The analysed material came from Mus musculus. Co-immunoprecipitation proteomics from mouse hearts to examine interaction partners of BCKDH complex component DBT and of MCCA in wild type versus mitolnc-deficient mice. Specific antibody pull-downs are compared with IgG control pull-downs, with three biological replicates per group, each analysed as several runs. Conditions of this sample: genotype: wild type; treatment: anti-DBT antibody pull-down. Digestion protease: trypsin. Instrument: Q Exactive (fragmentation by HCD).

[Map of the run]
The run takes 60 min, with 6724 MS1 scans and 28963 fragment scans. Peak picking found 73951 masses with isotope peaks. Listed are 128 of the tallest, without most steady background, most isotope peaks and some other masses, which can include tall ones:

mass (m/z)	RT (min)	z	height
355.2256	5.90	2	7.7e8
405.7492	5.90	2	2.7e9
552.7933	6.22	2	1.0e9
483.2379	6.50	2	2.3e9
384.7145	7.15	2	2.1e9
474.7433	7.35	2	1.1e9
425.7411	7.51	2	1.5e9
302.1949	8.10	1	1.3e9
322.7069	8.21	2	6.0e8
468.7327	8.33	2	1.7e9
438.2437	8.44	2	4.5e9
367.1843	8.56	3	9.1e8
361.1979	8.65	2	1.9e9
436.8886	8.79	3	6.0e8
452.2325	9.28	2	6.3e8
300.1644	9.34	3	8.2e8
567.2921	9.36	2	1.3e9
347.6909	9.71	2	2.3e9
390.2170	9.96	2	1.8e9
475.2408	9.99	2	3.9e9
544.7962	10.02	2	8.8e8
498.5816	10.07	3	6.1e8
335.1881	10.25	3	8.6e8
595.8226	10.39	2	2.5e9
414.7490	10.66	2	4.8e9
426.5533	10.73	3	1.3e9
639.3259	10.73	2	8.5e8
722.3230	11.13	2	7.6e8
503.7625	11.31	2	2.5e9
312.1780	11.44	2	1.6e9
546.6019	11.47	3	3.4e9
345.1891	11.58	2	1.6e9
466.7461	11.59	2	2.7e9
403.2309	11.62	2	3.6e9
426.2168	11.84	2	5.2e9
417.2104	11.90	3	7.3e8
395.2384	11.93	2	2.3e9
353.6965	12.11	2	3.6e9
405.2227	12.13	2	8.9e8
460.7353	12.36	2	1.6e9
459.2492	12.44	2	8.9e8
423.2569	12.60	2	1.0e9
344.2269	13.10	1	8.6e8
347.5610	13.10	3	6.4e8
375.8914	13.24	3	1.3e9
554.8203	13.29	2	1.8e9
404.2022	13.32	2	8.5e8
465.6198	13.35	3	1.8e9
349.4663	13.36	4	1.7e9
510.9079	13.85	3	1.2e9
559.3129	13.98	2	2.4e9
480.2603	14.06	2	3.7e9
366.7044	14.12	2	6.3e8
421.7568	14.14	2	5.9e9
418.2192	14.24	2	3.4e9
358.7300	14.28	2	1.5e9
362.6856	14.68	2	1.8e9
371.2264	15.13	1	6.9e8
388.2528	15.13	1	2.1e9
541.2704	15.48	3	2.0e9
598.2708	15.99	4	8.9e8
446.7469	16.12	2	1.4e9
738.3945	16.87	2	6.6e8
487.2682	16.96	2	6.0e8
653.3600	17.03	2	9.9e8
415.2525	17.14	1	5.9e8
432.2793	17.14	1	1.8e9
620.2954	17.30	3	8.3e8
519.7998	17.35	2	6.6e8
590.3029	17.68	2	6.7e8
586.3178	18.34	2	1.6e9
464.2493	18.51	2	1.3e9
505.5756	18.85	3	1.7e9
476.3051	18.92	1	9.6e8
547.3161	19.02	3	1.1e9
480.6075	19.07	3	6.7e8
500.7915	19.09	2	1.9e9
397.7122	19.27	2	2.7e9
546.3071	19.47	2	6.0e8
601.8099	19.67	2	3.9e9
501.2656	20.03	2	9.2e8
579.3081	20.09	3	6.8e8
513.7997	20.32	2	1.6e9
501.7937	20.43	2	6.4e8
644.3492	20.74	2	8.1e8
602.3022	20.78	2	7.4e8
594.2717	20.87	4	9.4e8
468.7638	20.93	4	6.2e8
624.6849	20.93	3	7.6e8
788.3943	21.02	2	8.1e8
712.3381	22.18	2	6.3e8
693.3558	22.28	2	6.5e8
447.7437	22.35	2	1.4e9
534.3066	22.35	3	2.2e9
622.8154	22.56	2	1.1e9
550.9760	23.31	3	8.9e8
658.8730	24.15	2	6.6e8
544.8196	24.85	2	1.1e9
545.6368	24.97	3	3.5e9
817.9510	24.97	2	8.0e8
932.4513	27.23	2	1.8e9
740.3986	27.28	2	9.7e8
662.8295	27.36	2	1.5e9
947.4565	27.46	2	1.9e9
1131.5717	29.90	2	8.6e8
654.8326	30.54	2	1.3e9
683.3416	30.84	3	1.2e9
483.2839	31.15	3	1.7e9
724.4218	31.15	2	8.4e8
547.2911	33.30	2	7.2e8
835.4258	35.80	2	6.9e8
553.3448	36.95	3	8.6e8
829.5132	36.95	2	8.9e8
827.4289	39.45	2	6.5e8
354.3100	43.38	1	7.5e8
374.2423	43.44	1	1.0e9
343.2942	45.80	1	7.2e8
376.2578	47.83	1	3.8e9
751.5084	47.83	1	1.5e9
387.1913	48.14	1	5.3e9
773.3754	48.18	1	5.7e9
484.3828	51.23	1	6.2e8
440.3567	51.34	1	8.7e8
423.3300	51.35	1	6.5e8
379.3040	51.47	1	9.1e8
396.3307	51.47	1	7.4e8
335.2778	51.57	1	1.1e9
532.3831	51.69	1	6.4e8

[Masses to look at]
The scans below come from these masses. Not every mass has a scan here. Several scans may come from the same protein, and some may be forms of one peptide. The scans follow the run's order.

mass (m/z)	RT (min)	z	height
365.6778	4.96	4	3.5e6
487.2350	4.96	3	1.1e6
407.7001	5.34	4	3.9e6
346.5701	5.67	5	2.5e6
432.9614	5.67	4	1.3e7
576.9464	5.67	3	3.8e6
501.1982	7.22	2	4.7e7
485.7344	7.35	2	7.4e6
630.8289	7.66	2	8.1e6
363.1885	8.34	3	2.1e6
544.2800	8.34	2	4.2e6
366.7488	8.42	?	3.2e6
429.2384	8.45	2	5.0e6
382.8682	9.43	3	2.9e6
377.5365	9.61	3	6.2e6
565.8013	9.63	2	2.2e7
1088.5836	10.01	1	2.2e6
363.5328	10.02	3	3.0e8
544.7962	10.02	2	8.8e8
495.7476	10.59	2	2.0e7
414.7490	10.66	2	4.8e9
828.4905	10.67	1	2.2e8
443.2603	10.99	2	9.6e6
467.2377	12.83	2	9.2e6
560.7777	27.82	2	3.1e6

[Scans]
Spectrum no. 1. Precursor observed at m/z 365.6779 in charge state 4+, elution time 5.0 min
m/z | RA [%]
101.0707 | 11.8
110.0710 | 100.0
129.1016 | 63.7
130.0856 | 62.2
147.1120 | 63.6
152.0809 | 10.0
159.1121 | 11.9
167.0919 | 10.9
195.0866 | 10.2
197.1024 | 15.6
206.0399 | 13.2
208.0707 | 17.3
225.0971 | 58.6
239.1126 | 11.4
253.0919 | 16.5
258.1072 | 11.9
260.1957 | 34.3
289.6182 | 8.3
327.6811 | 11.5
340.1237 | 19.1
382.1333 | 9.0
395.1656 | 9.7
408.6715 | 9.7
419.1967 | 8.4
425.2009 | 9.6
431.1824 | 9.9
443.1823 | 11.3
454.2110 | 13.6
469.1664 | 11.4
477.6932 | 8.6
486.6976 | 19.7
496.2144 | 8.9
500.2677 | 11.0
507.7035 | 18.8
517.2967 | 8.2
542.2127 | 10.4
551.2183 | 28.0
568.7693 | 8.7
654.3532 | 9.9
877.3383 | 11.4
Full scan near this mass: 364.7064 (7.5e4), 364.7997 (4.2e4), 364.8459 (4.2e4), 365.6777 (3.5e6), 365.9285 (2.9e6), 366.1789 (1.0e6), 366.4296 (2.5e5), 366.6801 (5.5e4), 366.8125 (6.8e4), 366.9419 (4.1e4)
Assigned peaks: 101.0707 -> immonium Q | 110.0710 -> immonium H | 129.1016 -> y1-H2O | 130.0856 -> y1-NH3 | 147.1120 -> y1 | 159.1121 -> a2 | 197.1024 -> internal-SH-CO | 225.0971 -> internal-SH | 239.1126 -> internal-HT | 253.0919 -> internal-HD | 258.1072 -> internal-QE | 260.1957 -> y2 | 327.6811 -> y5++ | 340.1237 -> internal-SHD | 382.1333 -> internal-HDE | 395.1656 -> internal-HQE | 425.2009 -> y10+++ | 454.2110 -> y11+++ | 469.1664 -> internal-SHDE | 496.2144 -> internal-THQE | 500.2677 -> y4-NH3 | 517.2967 -> y4 | 568.7693 -> y9++ | 654.3532 -> y5
Likeliest peptide: VSHDEHTHQEIK
P(correct): 99%
Alternative assignments: none
From: Lipoamide acyltransferase component of branched-chain alpha-keto acid dehydrogenase complex, mitochondrial (Dbt, P53395)

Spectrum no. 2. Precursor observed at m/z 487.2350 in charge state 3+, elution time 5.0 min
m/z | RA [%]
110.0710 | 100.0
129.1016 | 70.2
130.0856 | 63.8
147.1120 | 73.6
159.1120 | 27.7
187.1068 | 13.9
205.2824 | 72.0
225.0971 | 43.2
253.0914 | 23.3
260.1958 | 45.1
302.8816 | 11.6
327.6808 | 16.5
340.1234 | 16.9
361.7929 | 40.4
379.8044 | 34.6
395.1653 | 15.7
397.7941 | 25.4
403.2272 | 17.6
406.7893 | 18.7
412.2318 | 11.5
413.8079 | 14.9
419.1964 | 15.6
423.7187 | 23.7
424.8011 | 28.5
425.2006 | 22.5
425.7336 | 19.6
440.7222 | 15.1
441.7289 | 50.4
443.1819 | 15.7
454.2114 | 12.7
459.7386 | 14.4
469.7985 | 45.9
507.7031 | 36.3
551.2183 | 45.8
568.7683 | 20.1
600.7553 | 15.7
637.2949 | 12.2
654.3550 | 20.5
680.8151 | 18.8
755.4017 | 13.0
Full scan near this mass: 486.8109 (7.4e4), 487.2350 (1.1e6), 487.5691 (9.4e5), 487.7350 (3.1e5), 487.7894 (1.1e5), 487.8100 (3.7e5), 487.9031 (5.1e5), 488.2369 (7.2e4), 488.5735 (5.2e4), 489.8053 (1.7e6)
Same neutral mass as scan 1, at another charge and at about the same time. Shared peaks include that scan's y1, y2, y5, y5++, y9++, y10+++ and y11+++.
Assigned peaks: 110.0710 -> immonium H | 129.1016 -> y1-H2O | 130.0856 -> y1-NH3 | 147.1120 -> y1 | 159.1120 -> a2 | 187.1068 -> b2 | 260.1958 -> y2 | 327.6808 -> y5++ | 340.1234 -> internal-SHD | 395.1653 -> internal-HQE | 425.2006 -> y10+++ | 454.2114 -> y11+++ | 568.7683 -> y9++ | 600.7553 -> b10++ | 637.2949 -> y10++ | 654.3550 -> y5 | 680.8151 -> y11++ | 755.4017 -> y6
Likeliest peptide: VSHDEHTHQEIK
P(correct): 99%
Alternative assignments: none
From: Lipoamide acyltransferase component of branched-chain alpha-keto acid dehydrogenase complex, mitochondrial (Dbt, P53395)

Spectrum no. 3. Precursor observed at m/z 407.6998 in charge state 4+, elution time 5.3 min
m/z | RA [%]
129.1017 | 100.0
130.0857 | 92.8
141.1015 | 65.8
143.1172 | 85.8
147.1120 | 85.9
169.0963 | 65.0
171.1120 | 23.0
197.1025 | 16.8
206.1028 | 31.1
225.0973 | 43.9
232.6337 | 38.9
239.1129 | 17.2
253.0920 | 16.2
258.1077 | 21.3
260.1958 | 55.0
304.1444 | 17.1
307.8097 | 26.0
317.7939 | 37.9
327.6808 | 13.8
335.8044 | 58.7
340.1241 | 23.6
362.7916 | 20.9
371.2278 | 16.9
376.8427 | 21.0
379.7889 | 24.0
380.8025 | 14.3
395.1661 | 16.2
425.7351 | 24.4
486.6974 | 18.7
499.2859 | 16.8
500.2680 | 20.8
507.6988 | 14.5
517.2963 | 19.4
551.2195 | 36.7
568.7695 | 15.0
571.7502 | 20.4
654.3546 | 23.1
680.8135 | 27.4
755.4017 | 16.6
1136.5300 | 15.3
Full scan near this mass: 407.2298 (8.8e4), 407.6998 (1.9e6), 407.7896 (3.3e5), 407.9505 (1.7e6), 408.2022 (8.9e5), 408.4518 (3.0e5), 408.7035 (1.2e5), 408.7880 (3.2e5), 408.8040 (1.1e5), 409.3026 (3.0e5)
Against scan 2, this peptide measures about 168.09 Da heavier. Shared peaks include that scan's y1, y2, y5, y5++, y6, y9++ and y11++.
Assigned peaks: 129.1017 -> y1-H2O | 130.0857 -> y1-NH3 | 141.1015 -> a2 | 143.1172 -> internal-AV-CO | 147.1120 -> y1 | 169.0963 -> b2 | 171.1120 -> internal-AV | 197.1025 -> internal-SH-CO | 225.0973 -> internal-SH | 239.1129 -> internal-HT | 253.0920 -> internal-HD | 258.1077 -> internal-QE | 260.1958 -> y2 | 304.1444 -> b6++ | 327.6808 -> y5++ | 340.1241 -> internal-SHD | 371.2278 -> y3-H2O | 395.1661 -> internal-HQE | 499.2859 -> y4-H2O | 500.2680 -> y4-NH3 | 517.2963 -> y4 | 568.7695 -> y9++ | 654.3546 -> y5 | 680.8135 -> y11++ | 755.4017 -> y6 | 1136.5300 -> y9
Likeliest peptide: PAVSHDEHTHQEIK
P(correct): 99%
Alternative assignments: none
From: Lipoamide acyltransferase component of branched-chain alpha-keto acid dehydrogenase complex, mitochondrial (Dbt, P53395)

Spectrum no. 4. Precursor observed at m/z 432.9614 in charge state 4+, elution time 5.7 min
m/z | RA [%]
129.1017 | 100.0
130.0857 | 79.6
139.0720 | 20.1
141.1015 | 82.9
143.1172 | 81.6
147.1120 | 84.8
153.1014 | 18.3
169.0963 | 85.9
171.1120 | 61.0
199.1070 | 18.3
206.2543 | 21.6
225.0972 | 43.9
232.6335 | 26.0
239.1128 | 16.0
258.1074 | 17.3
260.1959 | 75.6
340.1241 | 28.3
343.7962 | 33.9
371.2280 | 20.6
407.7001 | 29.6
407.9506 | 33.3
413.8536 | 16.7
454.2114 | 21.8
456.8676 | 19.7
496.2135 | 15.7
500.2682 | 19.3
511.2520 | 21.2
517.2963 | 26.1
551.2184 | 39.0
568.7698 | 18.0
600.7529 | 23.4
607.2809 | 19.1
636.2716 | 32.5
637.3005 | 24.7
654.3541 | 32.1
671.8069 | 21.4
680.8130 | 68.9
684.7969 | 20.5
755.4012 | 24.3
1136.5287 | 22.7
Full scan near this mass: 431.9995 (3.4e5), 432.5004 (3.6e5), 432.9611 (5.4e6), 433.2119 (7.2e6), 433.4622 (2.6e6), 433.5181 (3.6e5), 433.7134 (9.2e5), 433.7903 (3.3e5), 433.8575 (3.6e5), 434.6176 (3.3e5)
Compared with scan 3, the neutral mass is about 101.05 Da heavier. Shared peaks include that scan's y1, y2, y4, y5, y6, y9, y9++ and y11++.
Assigned peaks: 129.1017 -> y1-H2O | 130.0857 -> y1-NH3 | 141.1015 -> internal-PA-CO | 147.1120 -> y1 | 169.0963 -> internal-PA | 171.1120 -> a2 | 199.1070 -> b2 | 225.0972 -> internal-SH | 239.1128 -> internal-HT | 258.1074 -> internal-QE | 260.1959 -> y2 | 340.1241 -> internal-SHD | 371.2280 -> y3-H2O | 407.7001 -> y14++++ | 407.9506 -> y14++++ M+1 | 454.2114 -> y11+++ | 496.2135 -> internal-THQE | 500.2682 -> y4-NH3 | 511.2520 -> y8++ | 517.2963 -> y4 | 568.7698 -> y9++ | 607.2809 -> internal-PAVSHD | 637.3005 -> y10++ | 654.3541 -> y5 | 671.8069 -> y11-H2O++ | 680.8130 -> y11++ | 755.4012 -> y6 | 1136.5287 -> y9
Likeliest peptide: TPAVSHDEHTHQEIK
P(correct): 99%
Alternative assignments: none
From: Lipoamide acyltransferase component of branched-chain alpha-keto acid dehydrogenase complex, mitochondrial (Dbt, P53395)

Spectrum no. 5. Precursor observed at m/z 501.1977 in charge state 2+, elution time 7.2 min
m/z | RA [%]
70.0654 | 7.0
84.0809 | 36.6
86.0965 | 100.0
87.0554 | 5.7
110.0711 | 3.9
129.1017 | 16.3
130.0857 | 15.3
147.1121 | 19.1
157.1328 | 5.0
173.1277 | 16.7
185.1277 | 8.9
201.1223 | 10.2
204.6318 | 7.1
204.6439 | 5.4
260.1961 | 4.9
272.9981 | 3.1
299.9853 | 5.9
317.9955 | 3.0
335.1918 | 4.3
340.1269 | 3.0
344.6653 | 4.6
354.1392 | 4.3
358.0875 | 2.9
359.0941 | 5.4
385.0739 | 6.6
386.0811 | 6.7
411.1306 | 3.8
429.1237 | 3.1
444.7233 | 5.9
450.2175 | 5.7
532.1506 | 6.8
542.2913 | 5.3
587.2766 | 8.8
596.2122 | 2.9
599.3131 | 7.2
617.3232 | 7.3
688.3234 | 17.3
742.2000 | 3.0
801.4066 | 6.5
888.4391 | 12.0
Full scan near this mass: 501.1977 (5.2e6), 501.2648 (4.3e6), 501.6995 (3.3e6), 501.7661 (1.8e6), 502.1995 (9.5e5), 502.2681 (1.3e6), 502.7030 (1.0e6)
Assigned peaks: 84.0809 -> immonium K-NH3 | 86.0965 -> immonium L/I | 87.0554 -> immonium N | 129.1017 -> y1-H2O | 130.0857 -> y1-NH3 | 147.1121 -> y1 | 157.1328 -> a2 | 185.1277 -> b2 | 260.1961 -> y2 | 742.2000 -> b6
Likeliest peptide: LAM[Oxidation]ENNIK with an iron(III) ion in place of three protons (+52.911 Da); the site is not settled
P(correct): 25%
Alternative assignments: none
From: Lipoamide acyltransferase component of branched-chain alpha-keto acid dehydrogenase complex, mitochondrial (Dbt, P53395), if the peptide is right

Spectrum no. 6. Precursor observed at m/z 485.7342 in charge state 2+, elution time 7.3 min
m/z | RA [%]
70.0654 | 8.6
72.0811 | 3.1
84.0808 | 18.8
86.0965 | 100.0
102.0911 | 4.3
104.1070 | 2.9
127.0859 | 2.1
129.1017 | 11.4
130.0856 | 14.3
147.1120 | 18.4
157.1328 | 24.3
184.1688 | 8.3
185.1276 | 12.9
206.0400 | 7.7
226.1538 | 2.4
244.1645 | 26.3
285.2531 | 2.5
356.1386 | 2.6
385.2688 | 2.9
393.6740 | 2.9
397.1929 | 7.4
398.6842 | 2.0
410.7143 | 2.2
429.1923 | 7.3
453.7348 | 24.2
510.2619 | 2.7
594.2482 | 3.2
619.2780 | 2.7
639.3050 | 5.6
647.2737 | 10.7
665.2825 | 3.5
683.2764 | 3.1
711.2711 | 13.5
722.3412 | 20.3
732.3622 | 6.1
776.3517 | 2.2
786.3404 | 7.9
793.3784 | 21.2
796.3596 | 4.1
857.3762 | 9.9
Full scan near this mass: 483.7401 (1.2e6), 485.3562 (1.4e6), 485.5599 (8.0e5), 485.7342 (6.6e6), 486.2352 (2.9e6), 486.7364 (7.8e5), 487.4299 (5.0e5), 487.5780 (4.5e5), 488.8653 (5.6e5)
Assigned peaks: 84.0808 -> immonium K-NH3 | 86.0965 -> immonium L/I | 129.1017 -> y1-H2O | 130.0856 -> y1-NH3 | 147.1120 -> y1 | 157.1328 -> a2 | 185.1276 -> b2 | 393.6740 -> y6++ | 397.1929 -> y7-CH4SO++ | 429.1923 -> y7++ | 453.7348 -> p-CH4SO++ | 639.3050 -> y5 | 647.2737 -> b6-CH4SO | 683.2764 -> a6 | 711.2711 -> b6 | 722.3412 -> y6-CH4SO | 786.3404 -> y6 | 793.3784 -> y7-CH4SO | 857.3762 -> y7
Likeliest peptide: LAM[Oxidation]ENNIK with a sodium ion in place of a proton (+21.982 Da) (unlocalised)
P(correct): 90%
Alternative assignments: none
From: Lipoamide acyltransferase component of branched-chain alpha-keto acid dehydrogenase complex, mitochondrial (Dbt, P53395)

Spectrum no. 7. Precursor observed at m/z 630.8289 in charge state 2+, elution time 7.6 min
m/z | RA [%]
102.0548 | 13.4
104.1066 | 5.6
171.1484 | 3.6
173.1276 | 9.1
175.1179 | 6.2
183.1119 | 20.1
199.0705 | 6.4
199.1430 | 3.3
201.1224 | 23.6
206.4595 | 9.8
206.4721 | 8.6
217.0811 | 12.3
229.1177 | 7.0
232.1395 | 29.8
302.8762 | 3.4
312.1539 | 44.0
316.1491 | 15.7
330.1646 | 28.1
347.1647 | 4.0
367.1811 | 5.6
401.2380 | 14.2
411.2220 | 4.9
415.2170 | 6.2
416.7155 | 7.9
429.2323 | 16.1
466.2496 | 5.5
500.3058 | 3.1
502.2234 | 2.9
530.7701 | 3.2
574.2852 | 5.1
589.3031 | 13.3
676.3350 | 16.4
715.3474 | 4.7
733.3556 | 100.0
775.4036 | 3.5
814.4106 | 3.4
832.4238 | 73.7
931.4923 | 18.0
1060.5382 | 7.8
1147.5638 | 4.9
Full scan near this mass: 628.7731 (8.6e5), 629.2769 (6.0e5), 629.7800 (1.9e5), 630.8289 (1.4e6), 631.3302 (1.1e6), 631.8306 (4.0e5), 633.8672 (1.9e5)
Assigned peaks: 102.0548 -> immonium E | 171.1484 -> internal-VV-CO | 173.1276 -> a2 | 175.1179 -> y1 | 183.1119 -> b2-H2O | 199.0705 -> internal-SE-H2O | 199.1430 -> internal-VV | 201.1224 -> b2 | 217.0811 -> internal-SE | 229.1177 -> internal-EV | 232.1395 -> y2 | 312.1539 -> b3-H2O | 316.1491 -> internal-SEV | 330.1646 -> b3 | 347.1647 -> y3 | 367.1811 -> y7++ | 401.2380 -> a4 | 411.2220 -> b4-H2O | 415.2170 -> internal-SEVV | 416.7155 -> y8++ | 429.2323 -> b4 | 466.2496 -> y9++ | 530.7701 -> y10++ | 574.2852 -> y11++ | 589.3031 -> y5 | 676.3350 -> y6 | 715.3474 -> y7-H2O | 733.3556 -> y7 | 814.4106 -> y8-H2O | 832.4238 -> y8 | 931.4923 -> y9 | 1060.5382 -> y10 | 1147.5638 -> y11
Likeliest peptide: LSEVVGSGK[Carbamidomethyl]DGR
P(correct): 75%
Alternative assignments: none
From: Lipoamide acyltransferase component of branched-chain alpha-keto acid dehydrogenase complex, mitochondrial (Dbt, P53395), if the peptide is right

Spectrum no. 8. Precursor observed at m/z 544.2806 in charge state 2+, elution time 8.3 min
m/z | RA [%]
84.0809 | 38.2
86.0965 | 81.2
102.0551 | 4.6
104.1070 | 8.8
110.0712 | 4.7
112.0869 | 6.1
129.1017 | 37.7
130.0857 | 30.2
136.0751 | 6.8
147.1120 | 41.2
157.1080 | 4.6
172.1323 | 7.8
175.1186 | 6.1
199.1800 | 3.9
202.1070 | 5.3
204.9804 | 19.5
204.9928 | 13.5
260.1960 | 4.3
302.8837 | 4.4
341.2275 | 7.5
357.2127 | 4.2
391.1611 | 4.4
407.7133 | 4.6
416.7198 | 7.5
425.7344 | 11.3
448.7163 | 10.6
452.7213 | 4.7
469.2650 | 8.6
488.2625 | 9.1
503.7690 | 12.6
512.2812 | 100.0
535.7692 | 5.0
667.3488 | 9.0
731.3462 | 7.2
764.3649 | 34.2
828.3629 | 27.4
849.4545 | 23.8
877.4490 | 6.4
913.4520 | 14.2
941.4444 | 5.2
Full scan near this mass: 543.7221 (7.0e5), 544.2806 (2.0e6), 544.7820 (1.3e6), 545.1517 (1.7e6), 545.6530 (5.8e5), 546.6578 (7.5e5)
Assigned peaks: 84.0809 -> immonium K-NH3 | 86.0965 -> immonium L/I | 102.0551 -> immonium E | 112.0869 -> immonium R-NH3 | 129.1017 -> y1-H2O | 130.0857 -> y1-NH3 | 147.1120 -> y1 | 260.1960 -> y2 | 341.2275 -> b3 | 357.2127 -> y3 | 488.2625 -> b4 | 512.2812 -> p-CH4SO++ | 535.7692 -> p-NH3++ | 667.3488 -> b6-CH4SO | 731.3462 -> b6 | 764.3649 -> b7-CH4SO | 828.3629 -> b7 | 877.4490 -> b8-CH4SO | 913.4520 -> a8 | 941.4444 -> b8
Likeliest peptide: RLAM[Oxidation]ENN[Ammonia-loss]IK
P(correct): 85%
Alternative assignments: none
From: Lipoamide acyltransferase component of branched-chain alpha-keto acid dehydrogenase complex, mitochondrial (Dbt, P53395)

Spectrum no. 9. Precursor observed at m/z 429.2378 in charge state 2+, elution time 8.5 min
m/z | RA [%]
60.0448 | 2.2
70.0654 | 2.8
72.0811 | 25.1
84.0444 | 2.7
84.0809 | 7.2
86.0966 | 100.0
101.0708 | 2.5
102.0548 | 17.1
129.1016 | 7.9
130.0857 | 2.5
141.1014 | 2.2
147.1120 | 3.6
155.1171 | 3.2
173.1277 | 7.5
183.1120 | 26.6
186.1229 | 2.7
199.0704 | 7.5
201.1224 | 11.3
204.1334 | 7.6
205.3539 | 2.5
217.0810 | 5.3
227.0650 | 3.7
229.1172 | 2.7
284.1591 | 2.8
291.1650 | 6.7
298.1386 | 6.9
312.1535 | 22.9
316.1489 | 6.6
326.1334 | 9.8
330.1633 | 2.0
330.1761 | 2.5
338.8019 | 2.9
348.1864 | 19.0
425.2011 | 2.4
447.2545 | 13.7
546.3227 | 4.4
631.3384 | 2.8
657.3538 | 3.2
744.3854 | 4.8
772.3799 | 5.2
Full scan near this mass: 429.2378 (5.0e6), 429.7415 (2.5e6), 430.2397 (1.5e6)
Assigned peaks: 60.0448 -> immonium S | 72.0811 -> immonium V | 84.0809 -> immonium K-NH3 | 86.0966 -> immonium L/I | 129.1016 -> y1-H2O | 130.0857 -> y1-NH3 | 147.1120 -> y1 | 173.1277 -> a2 | 183.1120 -> b2-H2O | 186.1229 -> y2-H2O | 199.0704 -> internal-SE[Dehydrated] | 201.1224 -> b2 | 204.1334 -> y2 | 284.1591 -> a3 | 291.1650 -> y3 | 298.1386 -> internal-SE[Dehydrated]V | 312.1535 -> b3 | 330.1761 -> y4-H2O | 348.1864 -> y4 | 447.2545 -> y5 | 546.3227 -> y6 | 657.3538 -> y7 | 744.3854 -> y8
Likeliest peptide: LSE[Dehydrated]VVGSGK
P(correct): 75%
Alternative assignments: LS[Dehydrated]EVVGSGK (prob. 10%)
Too few site-determining ions to place the modification firmly.
From: Lipoamide acyltransferase component of branched-chain alpha-keto acid dehydrogenase complex, mitochondrial (Dbt, P53395)

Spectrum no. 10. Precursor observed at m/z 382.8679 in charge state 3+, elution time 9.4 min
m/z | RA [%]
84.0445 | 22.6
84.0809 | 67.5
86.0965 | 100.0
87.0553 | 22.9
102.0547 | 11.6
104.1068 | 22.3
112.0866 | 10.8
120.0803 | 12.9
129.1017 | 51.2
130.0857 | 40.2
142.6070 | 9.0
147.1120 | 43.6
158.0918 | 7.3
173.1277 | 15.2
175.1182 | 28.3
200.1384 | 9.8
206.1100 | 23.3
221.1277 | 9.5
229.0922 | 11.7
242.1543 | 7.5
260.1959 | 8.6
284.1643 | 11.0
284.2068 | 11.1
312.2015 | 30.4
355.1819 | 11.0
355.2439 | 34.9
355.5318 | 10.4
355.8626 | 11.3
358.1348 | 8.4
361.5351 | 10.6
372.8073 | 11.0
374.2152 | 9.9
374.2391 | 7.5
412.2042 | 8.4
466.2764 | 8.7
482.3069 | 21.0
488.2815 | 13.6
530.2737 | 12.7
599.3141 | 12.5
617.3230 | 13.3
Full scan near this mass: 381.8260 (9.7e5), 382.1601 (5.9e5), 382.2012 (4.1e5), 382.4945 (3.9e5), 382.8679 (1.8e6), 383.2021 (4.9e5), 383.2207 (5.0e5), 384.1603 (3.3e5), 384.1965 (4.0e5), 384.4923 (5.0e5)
Assigned peaks: 84.0445 -> immonium E-H2O | 84.0809 -> immonium K-NH3 | 86.0965 -> immonium L/I | 87.0553 -> immonium N | 102.0547 -> immonium E | 112.0866 -> immonium R-NH3 | 129.1017 -> y1-H2O | 130.0857 -> y1-NH3 | 147.1120 -> y1 | 229.0922 -> internal-NN | 260.1959 -> y2 | 284.2068 -> a2 | 312.2015 -> b2 | 355.2439 -> a3 | 358.1348 -> internal-ENN | 361.5351 -> p-CH4SO+++ | 374.2391 -> y3 | 466.2764 -> b4-CH4SO | 488.2815 -> y4 | 530.2737 -> b4 | 599.3141 -> y5-H2O | 617.3230 -> y5
Likeliest peptide: [Acetyl]-RLAM[Oxidation]ENNIK
P(correct): 85%
Alternative assignments: none
From: Lipoamide acyltransferase component of branched-chain alpha-keto acid dehydrogenase complex, mitochondrial (Dbt, P53395)

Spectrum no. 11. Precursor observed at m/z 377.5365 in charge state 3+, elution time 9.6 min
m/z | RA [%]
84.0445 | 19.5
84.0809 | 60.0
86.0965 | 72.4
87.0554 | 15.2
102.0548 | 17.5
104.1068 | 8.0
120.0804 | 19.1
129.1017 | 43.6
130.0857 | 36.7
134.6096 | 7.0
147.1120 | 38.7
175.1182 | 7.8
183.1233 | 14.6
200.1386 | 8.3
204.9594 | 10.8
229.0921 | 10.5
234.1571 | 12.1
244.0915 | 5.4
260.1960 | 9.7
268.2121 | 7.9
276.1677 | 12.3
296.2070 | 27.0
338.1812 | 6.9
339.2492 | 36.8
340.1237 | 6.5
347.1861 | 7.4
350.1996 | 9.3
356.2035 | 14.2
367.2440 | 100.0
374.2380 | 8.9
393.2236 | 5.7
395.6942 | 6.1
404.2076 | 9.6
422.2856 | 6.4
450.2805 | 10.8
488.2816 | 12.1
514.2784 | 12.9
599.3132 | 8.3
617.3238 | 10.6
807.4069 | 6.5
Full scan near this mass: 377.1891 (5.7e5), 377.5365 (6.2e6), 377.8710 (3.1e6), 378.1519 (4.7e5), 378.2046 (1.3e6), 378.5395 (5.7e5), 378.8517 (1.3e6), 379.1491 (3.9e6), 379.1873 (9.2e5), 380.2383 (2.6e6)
Relative to scan 10, this peptide measures about 15.99 Da lighter. Shared peaks include that scan's y1, y2, y3, y4 and y5. Moved by the same mass: scan 10's b2 to 296.2070, b4 to 514.2784.
Assigned peaks: 84.0445 -> immonium E-H2O | 84.0809 -> immonium K-NH3 | 86.0965 -> immonium L/I | 87.0554 -> immonium N | 102.0548 -> immonium E | 129.1017 -> y1-H2O | 130.0857 -> y1-NH3 | 147.1120 -> y1 | 175.1182 -> b3-H2O++ | 183.1233 -> b1 | 229.0921 -> internal-NN | 244.0915 -> internal-EN | 260.1960 -> y2 | 268.2121 -> a2 | 296.2070 -> b2 | 339.2492 -> a3 | 356.2035 -> p-CH4SO+++ | 367.2440 -> b3 | 374.2380 -> y3 | 450.2805 -> b4-CH4SO | 488.2816 -> y4 | 514.2784 -> b4 | 599.3132 -> y5-H2O | 617.3238 -> y5 | 807.4069 -> b7-CH4SO
Likeliest peptide: [Delta:H(2)C(2)]-RLAM[Oxidation]ENNIK
P(correct): 90%
Alternative assignments: none
From: Lipoamide acyltransferase component of branched-chain alpha-keto acid dehydrogenase complex, mitochondrial (Dbt, P53395)

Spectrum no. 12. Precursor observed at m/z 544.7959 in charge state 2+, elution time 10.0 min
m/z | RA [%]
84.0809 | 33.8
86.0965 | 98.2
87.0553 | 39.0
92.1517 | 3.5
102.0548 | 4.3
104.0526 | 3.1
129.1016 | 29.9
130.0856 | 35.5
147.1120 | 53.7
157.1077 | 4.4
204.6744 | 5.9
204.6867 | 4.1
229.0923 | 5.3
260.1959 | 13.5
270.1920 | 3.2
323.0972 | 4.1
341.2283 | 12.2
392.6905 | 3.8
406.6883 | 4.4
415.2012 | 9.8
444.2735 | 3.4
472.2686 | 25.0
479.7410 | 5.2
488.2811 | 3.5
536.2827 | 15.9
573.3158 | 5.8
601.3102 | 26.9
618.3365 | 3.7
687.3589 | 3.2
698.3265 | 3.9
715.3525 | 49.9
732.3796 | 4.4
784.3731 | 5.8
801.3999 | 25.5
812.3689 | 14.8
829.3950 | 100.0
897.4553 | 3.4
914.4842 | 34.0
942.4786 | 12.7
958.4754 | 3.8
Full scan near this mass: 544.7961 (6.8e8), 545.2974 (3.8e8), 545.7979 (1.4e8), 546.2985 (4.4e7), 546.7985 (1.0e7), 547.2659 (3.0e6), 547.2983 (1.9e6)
Relative to scan 8, the neutral mass is about 1.03 Da heavier. Recurring here: that scan's b3, y1 and y2. Shifted by that mass: scan 8's b7 to 829.3950, b8 to 942.4786.
Assigned peaks: 84.0809 -> immonium K-NH3 | 86.0965 -> immonium L/I | 87.0553 -> immonium N | 102.0548 -> immonium E | 104.0526 -> immonium M | 129.1016 -> y1-H2O | 130.0856 -> y1-NH3 | 147.1120 -> y1 | 229.0923 -> internal-NN | 260.1959 -> y2 | 270.1920 -> b2 | 341.2283 -> b3 | 406.6883 -> b7-NH3++ | 415.2012 -> b7++ | 444.2735 -> a4 | 472.2686 -> b4 | 488.2811 -> y4 | 536.2827 -> p-NH3++ | 573.3158 -> a5 | 601.3102 -> b5 | 687.3589 -> a6 | 698.3265 -> b6-NH3 | 715.3525 -> b6 | 801.3999 -> a7 | 812.3689 -> b7-NH3 | 829.3950 -> b7 | 914.4842 -> a8 | 942.4786 -> b8
Likeliest peptide: RLAMENNIK
P(correct): 99%
Alternative assignments: none
From: Lipoamide acyltransferase component of branched-chain alpha-keto acid dehydrogenase complex, mitochondrial (Dbt, P53395)

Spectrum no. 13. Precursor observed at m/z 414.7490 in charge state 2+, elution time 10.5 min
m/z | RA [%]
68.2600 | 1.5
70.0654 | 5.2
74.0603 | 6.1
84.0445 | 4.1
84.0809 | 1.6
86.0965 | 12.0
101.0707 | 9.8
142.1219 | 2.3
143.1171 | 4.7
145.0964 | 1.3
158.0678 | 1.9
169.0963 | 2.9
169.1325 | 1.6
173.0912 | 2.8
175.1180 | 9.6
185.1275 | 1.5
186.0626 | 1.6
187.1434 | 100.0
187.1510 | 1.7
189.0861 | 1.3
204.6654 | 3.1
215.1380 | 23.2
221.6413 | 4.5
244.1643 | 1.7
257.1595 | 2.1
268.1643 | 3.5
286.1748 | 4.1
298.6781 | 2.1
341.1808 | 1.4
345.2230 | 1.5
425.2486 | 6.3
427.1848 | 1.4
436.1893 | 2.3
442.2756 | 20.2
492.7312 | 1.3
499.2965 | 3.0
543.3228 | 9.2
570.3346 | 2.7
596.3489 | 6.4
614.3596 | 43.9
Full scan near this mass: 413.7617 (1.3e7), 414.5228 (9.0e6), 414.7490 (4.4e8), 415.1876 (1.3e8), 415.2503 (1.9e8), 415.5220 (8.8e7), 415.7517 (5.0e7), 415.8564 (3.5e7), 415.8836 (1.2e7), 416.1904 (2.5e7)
Assigned peaks: 70.0654 -> immonium P | 74.0603 -> a1 | 86.0965 -> immonium L/I | 145.0964 -> internal-AT-CO | 169.0963 -> internal-PA | 173.0912 -> internal-AT | 175.1180 -> y1 | 185.1275 -> internal-LA | 187.1434 -> a2 | 215.1380 -> b2 | 221.6413 -> y4++ | 257.1595 -> y2-NH3 | 268.1643 -> b3-H2O | 286.1748 -> b3 | 298.6781 -> y6-H2O++ | 341.1808 -> internal-ATPA | 345.2230 -> y3 | 425.2486 -> y4-NH3 | 442.2756 -> y4 | 543.3228 -> y5 | 596.3489 -> y6-H2O | 614.3596 -> y6
Likeliest peptide: TLATPAVR
P(correct): 99%
Alternative assignments: none
From: Lipoamide acyltransferase component of branched-chain alpha-keto acid dehydrogenase complex, mitochondrial (Dbt, P53395)

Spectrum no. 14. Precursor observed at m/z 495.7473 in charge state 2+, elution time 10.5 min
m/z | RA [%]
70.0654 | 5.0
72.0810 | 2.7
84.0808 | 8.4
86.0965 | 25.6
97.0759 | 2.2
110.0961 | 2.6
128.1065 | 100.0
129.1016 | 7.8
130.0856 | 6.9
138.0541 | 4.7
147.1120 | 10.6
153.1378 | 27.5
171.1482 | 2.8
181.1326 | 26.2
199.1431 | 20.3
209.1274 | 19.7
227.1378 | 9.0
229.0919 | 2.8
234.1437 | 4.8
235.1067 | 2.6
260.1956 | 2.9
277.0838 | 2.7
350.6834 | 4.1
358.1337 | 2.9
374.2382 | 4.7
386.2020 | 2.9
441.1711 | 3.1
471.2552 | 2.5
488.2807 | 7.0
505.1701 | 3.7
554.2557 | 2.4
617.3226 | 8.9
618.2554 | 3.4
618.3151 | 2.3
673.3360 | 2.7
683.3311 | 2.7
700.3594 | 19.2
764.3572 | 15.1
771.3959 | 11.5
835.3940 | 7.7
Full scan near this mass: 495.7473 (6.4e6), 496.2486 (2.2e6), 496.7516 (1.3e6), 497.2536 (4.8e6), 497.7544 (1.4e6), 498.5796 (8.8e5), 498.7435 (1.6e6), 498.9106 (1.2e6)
Compared with scan 10, this peptide measures about 156.10 Da lighter. The peaks in common include scan 10's y1, y2, y3, y4 and y5.
Assigned peaks: 84.0808 -> immonium K-NH3 | 86.0965 -> immonium L/I | 128.1065 -> a1 | 129.1016 -> y1-H2O | 130.0856 -> y1-NH3 | 147.1120 -> y1 | 199.1431 -> a2 | 209.1274 -> b2-H2O | 227.1378 -> b2 | 229.0919 -> internal-NN | 260.1956 -> y2 | 277.0838 -> internal-M[Oxidation]E | 358.1337 -> internal-ENN | 374.2382 -> y3 | 471.2552 -> y4-NH3 | 488.2807 -> y4 | 505.1701 -> internal-M[Oxidation]ENN | 617.3226 -> y5 | 700.3594 -> y6-CH4SO | 764.3572 -> y6 | 771.3959 -> y7-CH4SO | 835.3940 -> y7
Likeliest peptide: [Acetyl]-LAM[Oxidation]ENNIK
P(correct): 85%
Alternative assignments: none
From: Lipoamide acyltransferase component of branched-chain alpha-keto acid dehydrogenase complex, mitochondrial (Dbt, P53395)

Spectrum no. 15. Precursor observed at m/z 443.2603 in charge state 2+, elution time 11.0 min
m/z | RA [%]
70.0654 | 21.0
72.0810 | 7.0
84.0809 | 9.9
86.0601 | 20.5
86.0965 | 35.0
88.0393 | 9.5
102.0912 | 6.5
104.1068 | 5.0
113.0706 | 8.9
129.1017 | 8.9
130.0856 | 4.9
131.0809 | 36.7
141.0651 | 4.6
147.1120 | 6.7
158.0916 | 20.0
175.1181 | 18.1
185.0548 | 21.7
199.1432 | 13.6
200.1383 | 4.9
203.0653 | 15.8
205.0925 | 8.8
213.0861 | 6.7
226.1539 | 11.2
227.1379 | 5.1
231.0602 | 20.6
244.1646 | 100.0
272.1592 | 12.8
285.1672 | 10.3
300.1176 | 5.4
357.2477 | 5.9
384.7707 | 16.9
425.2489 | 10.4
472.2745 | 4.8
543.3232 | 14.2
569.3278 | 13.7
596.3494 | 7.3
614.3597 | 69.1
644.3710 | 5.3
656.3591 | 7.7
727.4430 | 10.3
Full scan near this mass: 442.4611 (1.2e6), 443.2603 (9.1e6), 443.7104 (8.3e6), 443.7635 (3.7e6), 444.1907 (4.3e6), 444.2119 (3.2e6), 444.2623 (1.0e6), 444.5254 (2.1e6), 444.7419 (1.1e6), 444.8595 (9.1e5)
Relative to scan 13, this peptide measures about 57.02 Da heavier. Shared peaks include scan 13's y1, y5 and y6. Shifted by that mass: that scan's b2 to 272.1592.
Assigned peaks: 70.0654 -> immonium P | 72.0810 -> immonium V | 86.0965 -> immonium L/I | 131.0809 -> a1 | 158.0916 -> y1-NH3 | 175.1181 -> y1 | 244.1646 -> a2 | 272.1592 -> b2 | 425.2489 -> y4-NH3 | 543.3232 -> y5 | 596.3494 -> y6-H2O | 614.3597 -> y6 | 727.4430 -> y7
Likeliest peptide: [Carbamidomethyl]-TLATPAVR
P(correct): 75%
Alternative assignments: none
From: Lipoamide acyltransferase component of branched-chain alpha-keto acid dehydrogenase complex, mitochondrial (Dbt, P53395), if the peptide is right

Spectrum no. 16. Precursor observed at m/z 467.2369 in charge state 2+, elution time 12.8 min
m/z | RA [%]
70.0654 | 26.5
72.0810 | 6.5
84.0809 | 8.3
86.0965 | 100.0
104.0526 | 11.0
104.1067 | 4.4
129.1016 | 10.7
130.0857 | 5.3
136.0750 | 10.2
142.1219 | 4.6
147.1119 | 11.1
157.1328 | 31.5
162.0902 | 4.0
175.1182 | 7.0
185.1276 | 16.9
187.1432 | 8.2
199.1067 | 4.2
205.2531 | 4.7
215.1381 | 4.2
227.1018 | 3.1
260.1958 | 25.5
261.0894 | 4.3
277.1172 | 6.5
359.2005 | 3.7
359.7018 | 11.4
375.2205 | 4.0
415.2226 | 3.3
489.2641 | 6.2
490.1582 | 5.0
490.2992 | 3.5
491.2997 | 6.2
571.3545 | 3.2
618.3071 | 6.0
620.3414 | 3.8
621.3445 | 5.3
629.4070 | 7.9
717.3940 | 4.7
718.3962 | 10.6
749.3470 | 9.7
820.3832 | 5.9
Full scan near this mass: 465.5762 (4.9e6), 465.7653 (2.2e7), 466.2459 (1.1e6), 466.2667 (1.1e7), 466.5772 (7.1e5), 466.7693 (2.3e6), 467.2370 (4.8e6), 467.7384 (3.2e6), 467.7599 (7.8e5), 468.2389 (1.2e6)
Compared with scan 6, this peptide measures about 36.99 Da lighter. Recurring here: that scan's b2 and y1. Moved by the same mass: scan 6's y6 to 749.3470, y7 to 820.3832.
Assigned peaks: 84.0809 -> immonium K-NH3 | 86.0965 -> immonium L/I | 104.0526 -> immonium M | 129.1016 -> y1-H2O | 130.0857 -> y1-NH3 | 147.1119 -> y1 | 157.1328 -> a2 | 185.1276 -> b2 | 260.1958 -> y2 | 261.0894 -> internal-ME | 375.2205 -> y3 | 489.2641 -> y4 | 490.1582 -> internal-MENN[Deamidated] | 618.3071 -> y5 | 749.3470 -> y6 | 820.3832 -> y7
Likeliest peptide: LAMENN[Deamidated]IK
P(correct): 95%
Alternative assignments: none
From: Lipoamide acyltransferase component of branched-chain alpha-keto acid dehydrogenase complex, mitochondrial (Dbt, P53395)

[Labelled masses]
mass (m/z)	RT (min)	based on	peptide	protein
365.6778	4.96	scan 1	VSHDEHTHQEIK	Dbt
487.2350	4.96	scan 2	VSHDEHTHQEIK	Dbt
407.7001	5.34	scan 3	PAVSHDEHTHQEIK	Dbt
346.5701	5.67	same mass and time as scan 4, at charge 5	TPAVSHDEHTHQEIK	Dbt
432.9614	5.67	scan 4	TPAVSHDEHTHQEIK	Dbt
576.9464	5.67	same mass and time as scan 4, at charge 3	TPAVSHDEHTHQEIK	Dbt
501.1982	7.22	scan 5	LAM[Oxidation]ENNIK, carrying an iron(III) ion in place of three protons (+52.911 Da) at an undetermined site (only a guess)	Dbt, if the peptide is right
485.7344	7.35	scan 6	LAM[Oxidation]ENNIK with a sodium ion in place of a proton (+21.982 Da); the site is not settled	Dbt
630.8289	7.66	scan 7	LSEVVGSGK[Carbamidomethyl]DGR (uncertain)	Dbt, if the peptide is right
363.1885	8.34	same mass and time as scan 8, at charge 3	RLAM[Oxidation]ENN[Ammonia-loss]IK	Dbt
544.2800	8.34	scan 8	RLAM[Oxidation]ENN[Ammonia-loss]IK	Dbt
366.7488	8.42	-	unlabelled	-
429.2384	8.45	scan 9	LSE[Dehydrated]VVGSGK (site uncertain)	Dbt
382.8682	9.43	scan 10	[Acetyl]-RLAM[Oxidation]ENNIK	Dbt
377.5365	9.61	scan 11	[Delta:H(2)C(2)]-RLAM[Oxidation]ENNIK	Dbt
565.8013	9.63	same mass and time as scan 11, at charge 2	[Delta:H(2)C(2)]-RLAM[Oxidation]ENNIK	Dbt
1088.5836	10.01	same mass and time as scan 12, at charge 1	RLAMENNIK	Dbt
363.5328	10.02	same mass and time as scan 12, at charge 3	RLAMENNIK	Dbt
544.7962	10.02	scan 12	RLAMENNIK	Dbt
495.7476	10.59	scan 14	[Acetyl]-LAM[Oxidation]ENNIK	Dbt
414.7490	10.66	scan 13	TLATPAVR	Dbt
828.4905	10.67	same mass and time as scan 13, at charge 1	TLATPAVR	Dbt
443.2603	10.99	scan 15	[Carbamidomethyl]-TLATPAVR (uncertain)	Dbt, if the peptide is right
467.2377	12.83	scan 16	LAMENN[Deamidated]IK	Dbt
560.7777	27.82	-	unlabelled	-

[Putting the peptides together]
- Scans 1, 2, 3, 4, 6, 8, 9, 10, 11, 12, 13, 14 and 16: 7 peptides of Lipoamide acyltransferase component of branched-chain alpha-keto acid dehydrogenase complex, mitochondrial (Dbt, P53395). These scans cover residues 153-167 and 171-196 of its 482 residues. Scans 5, 7 and 15 may belong here too.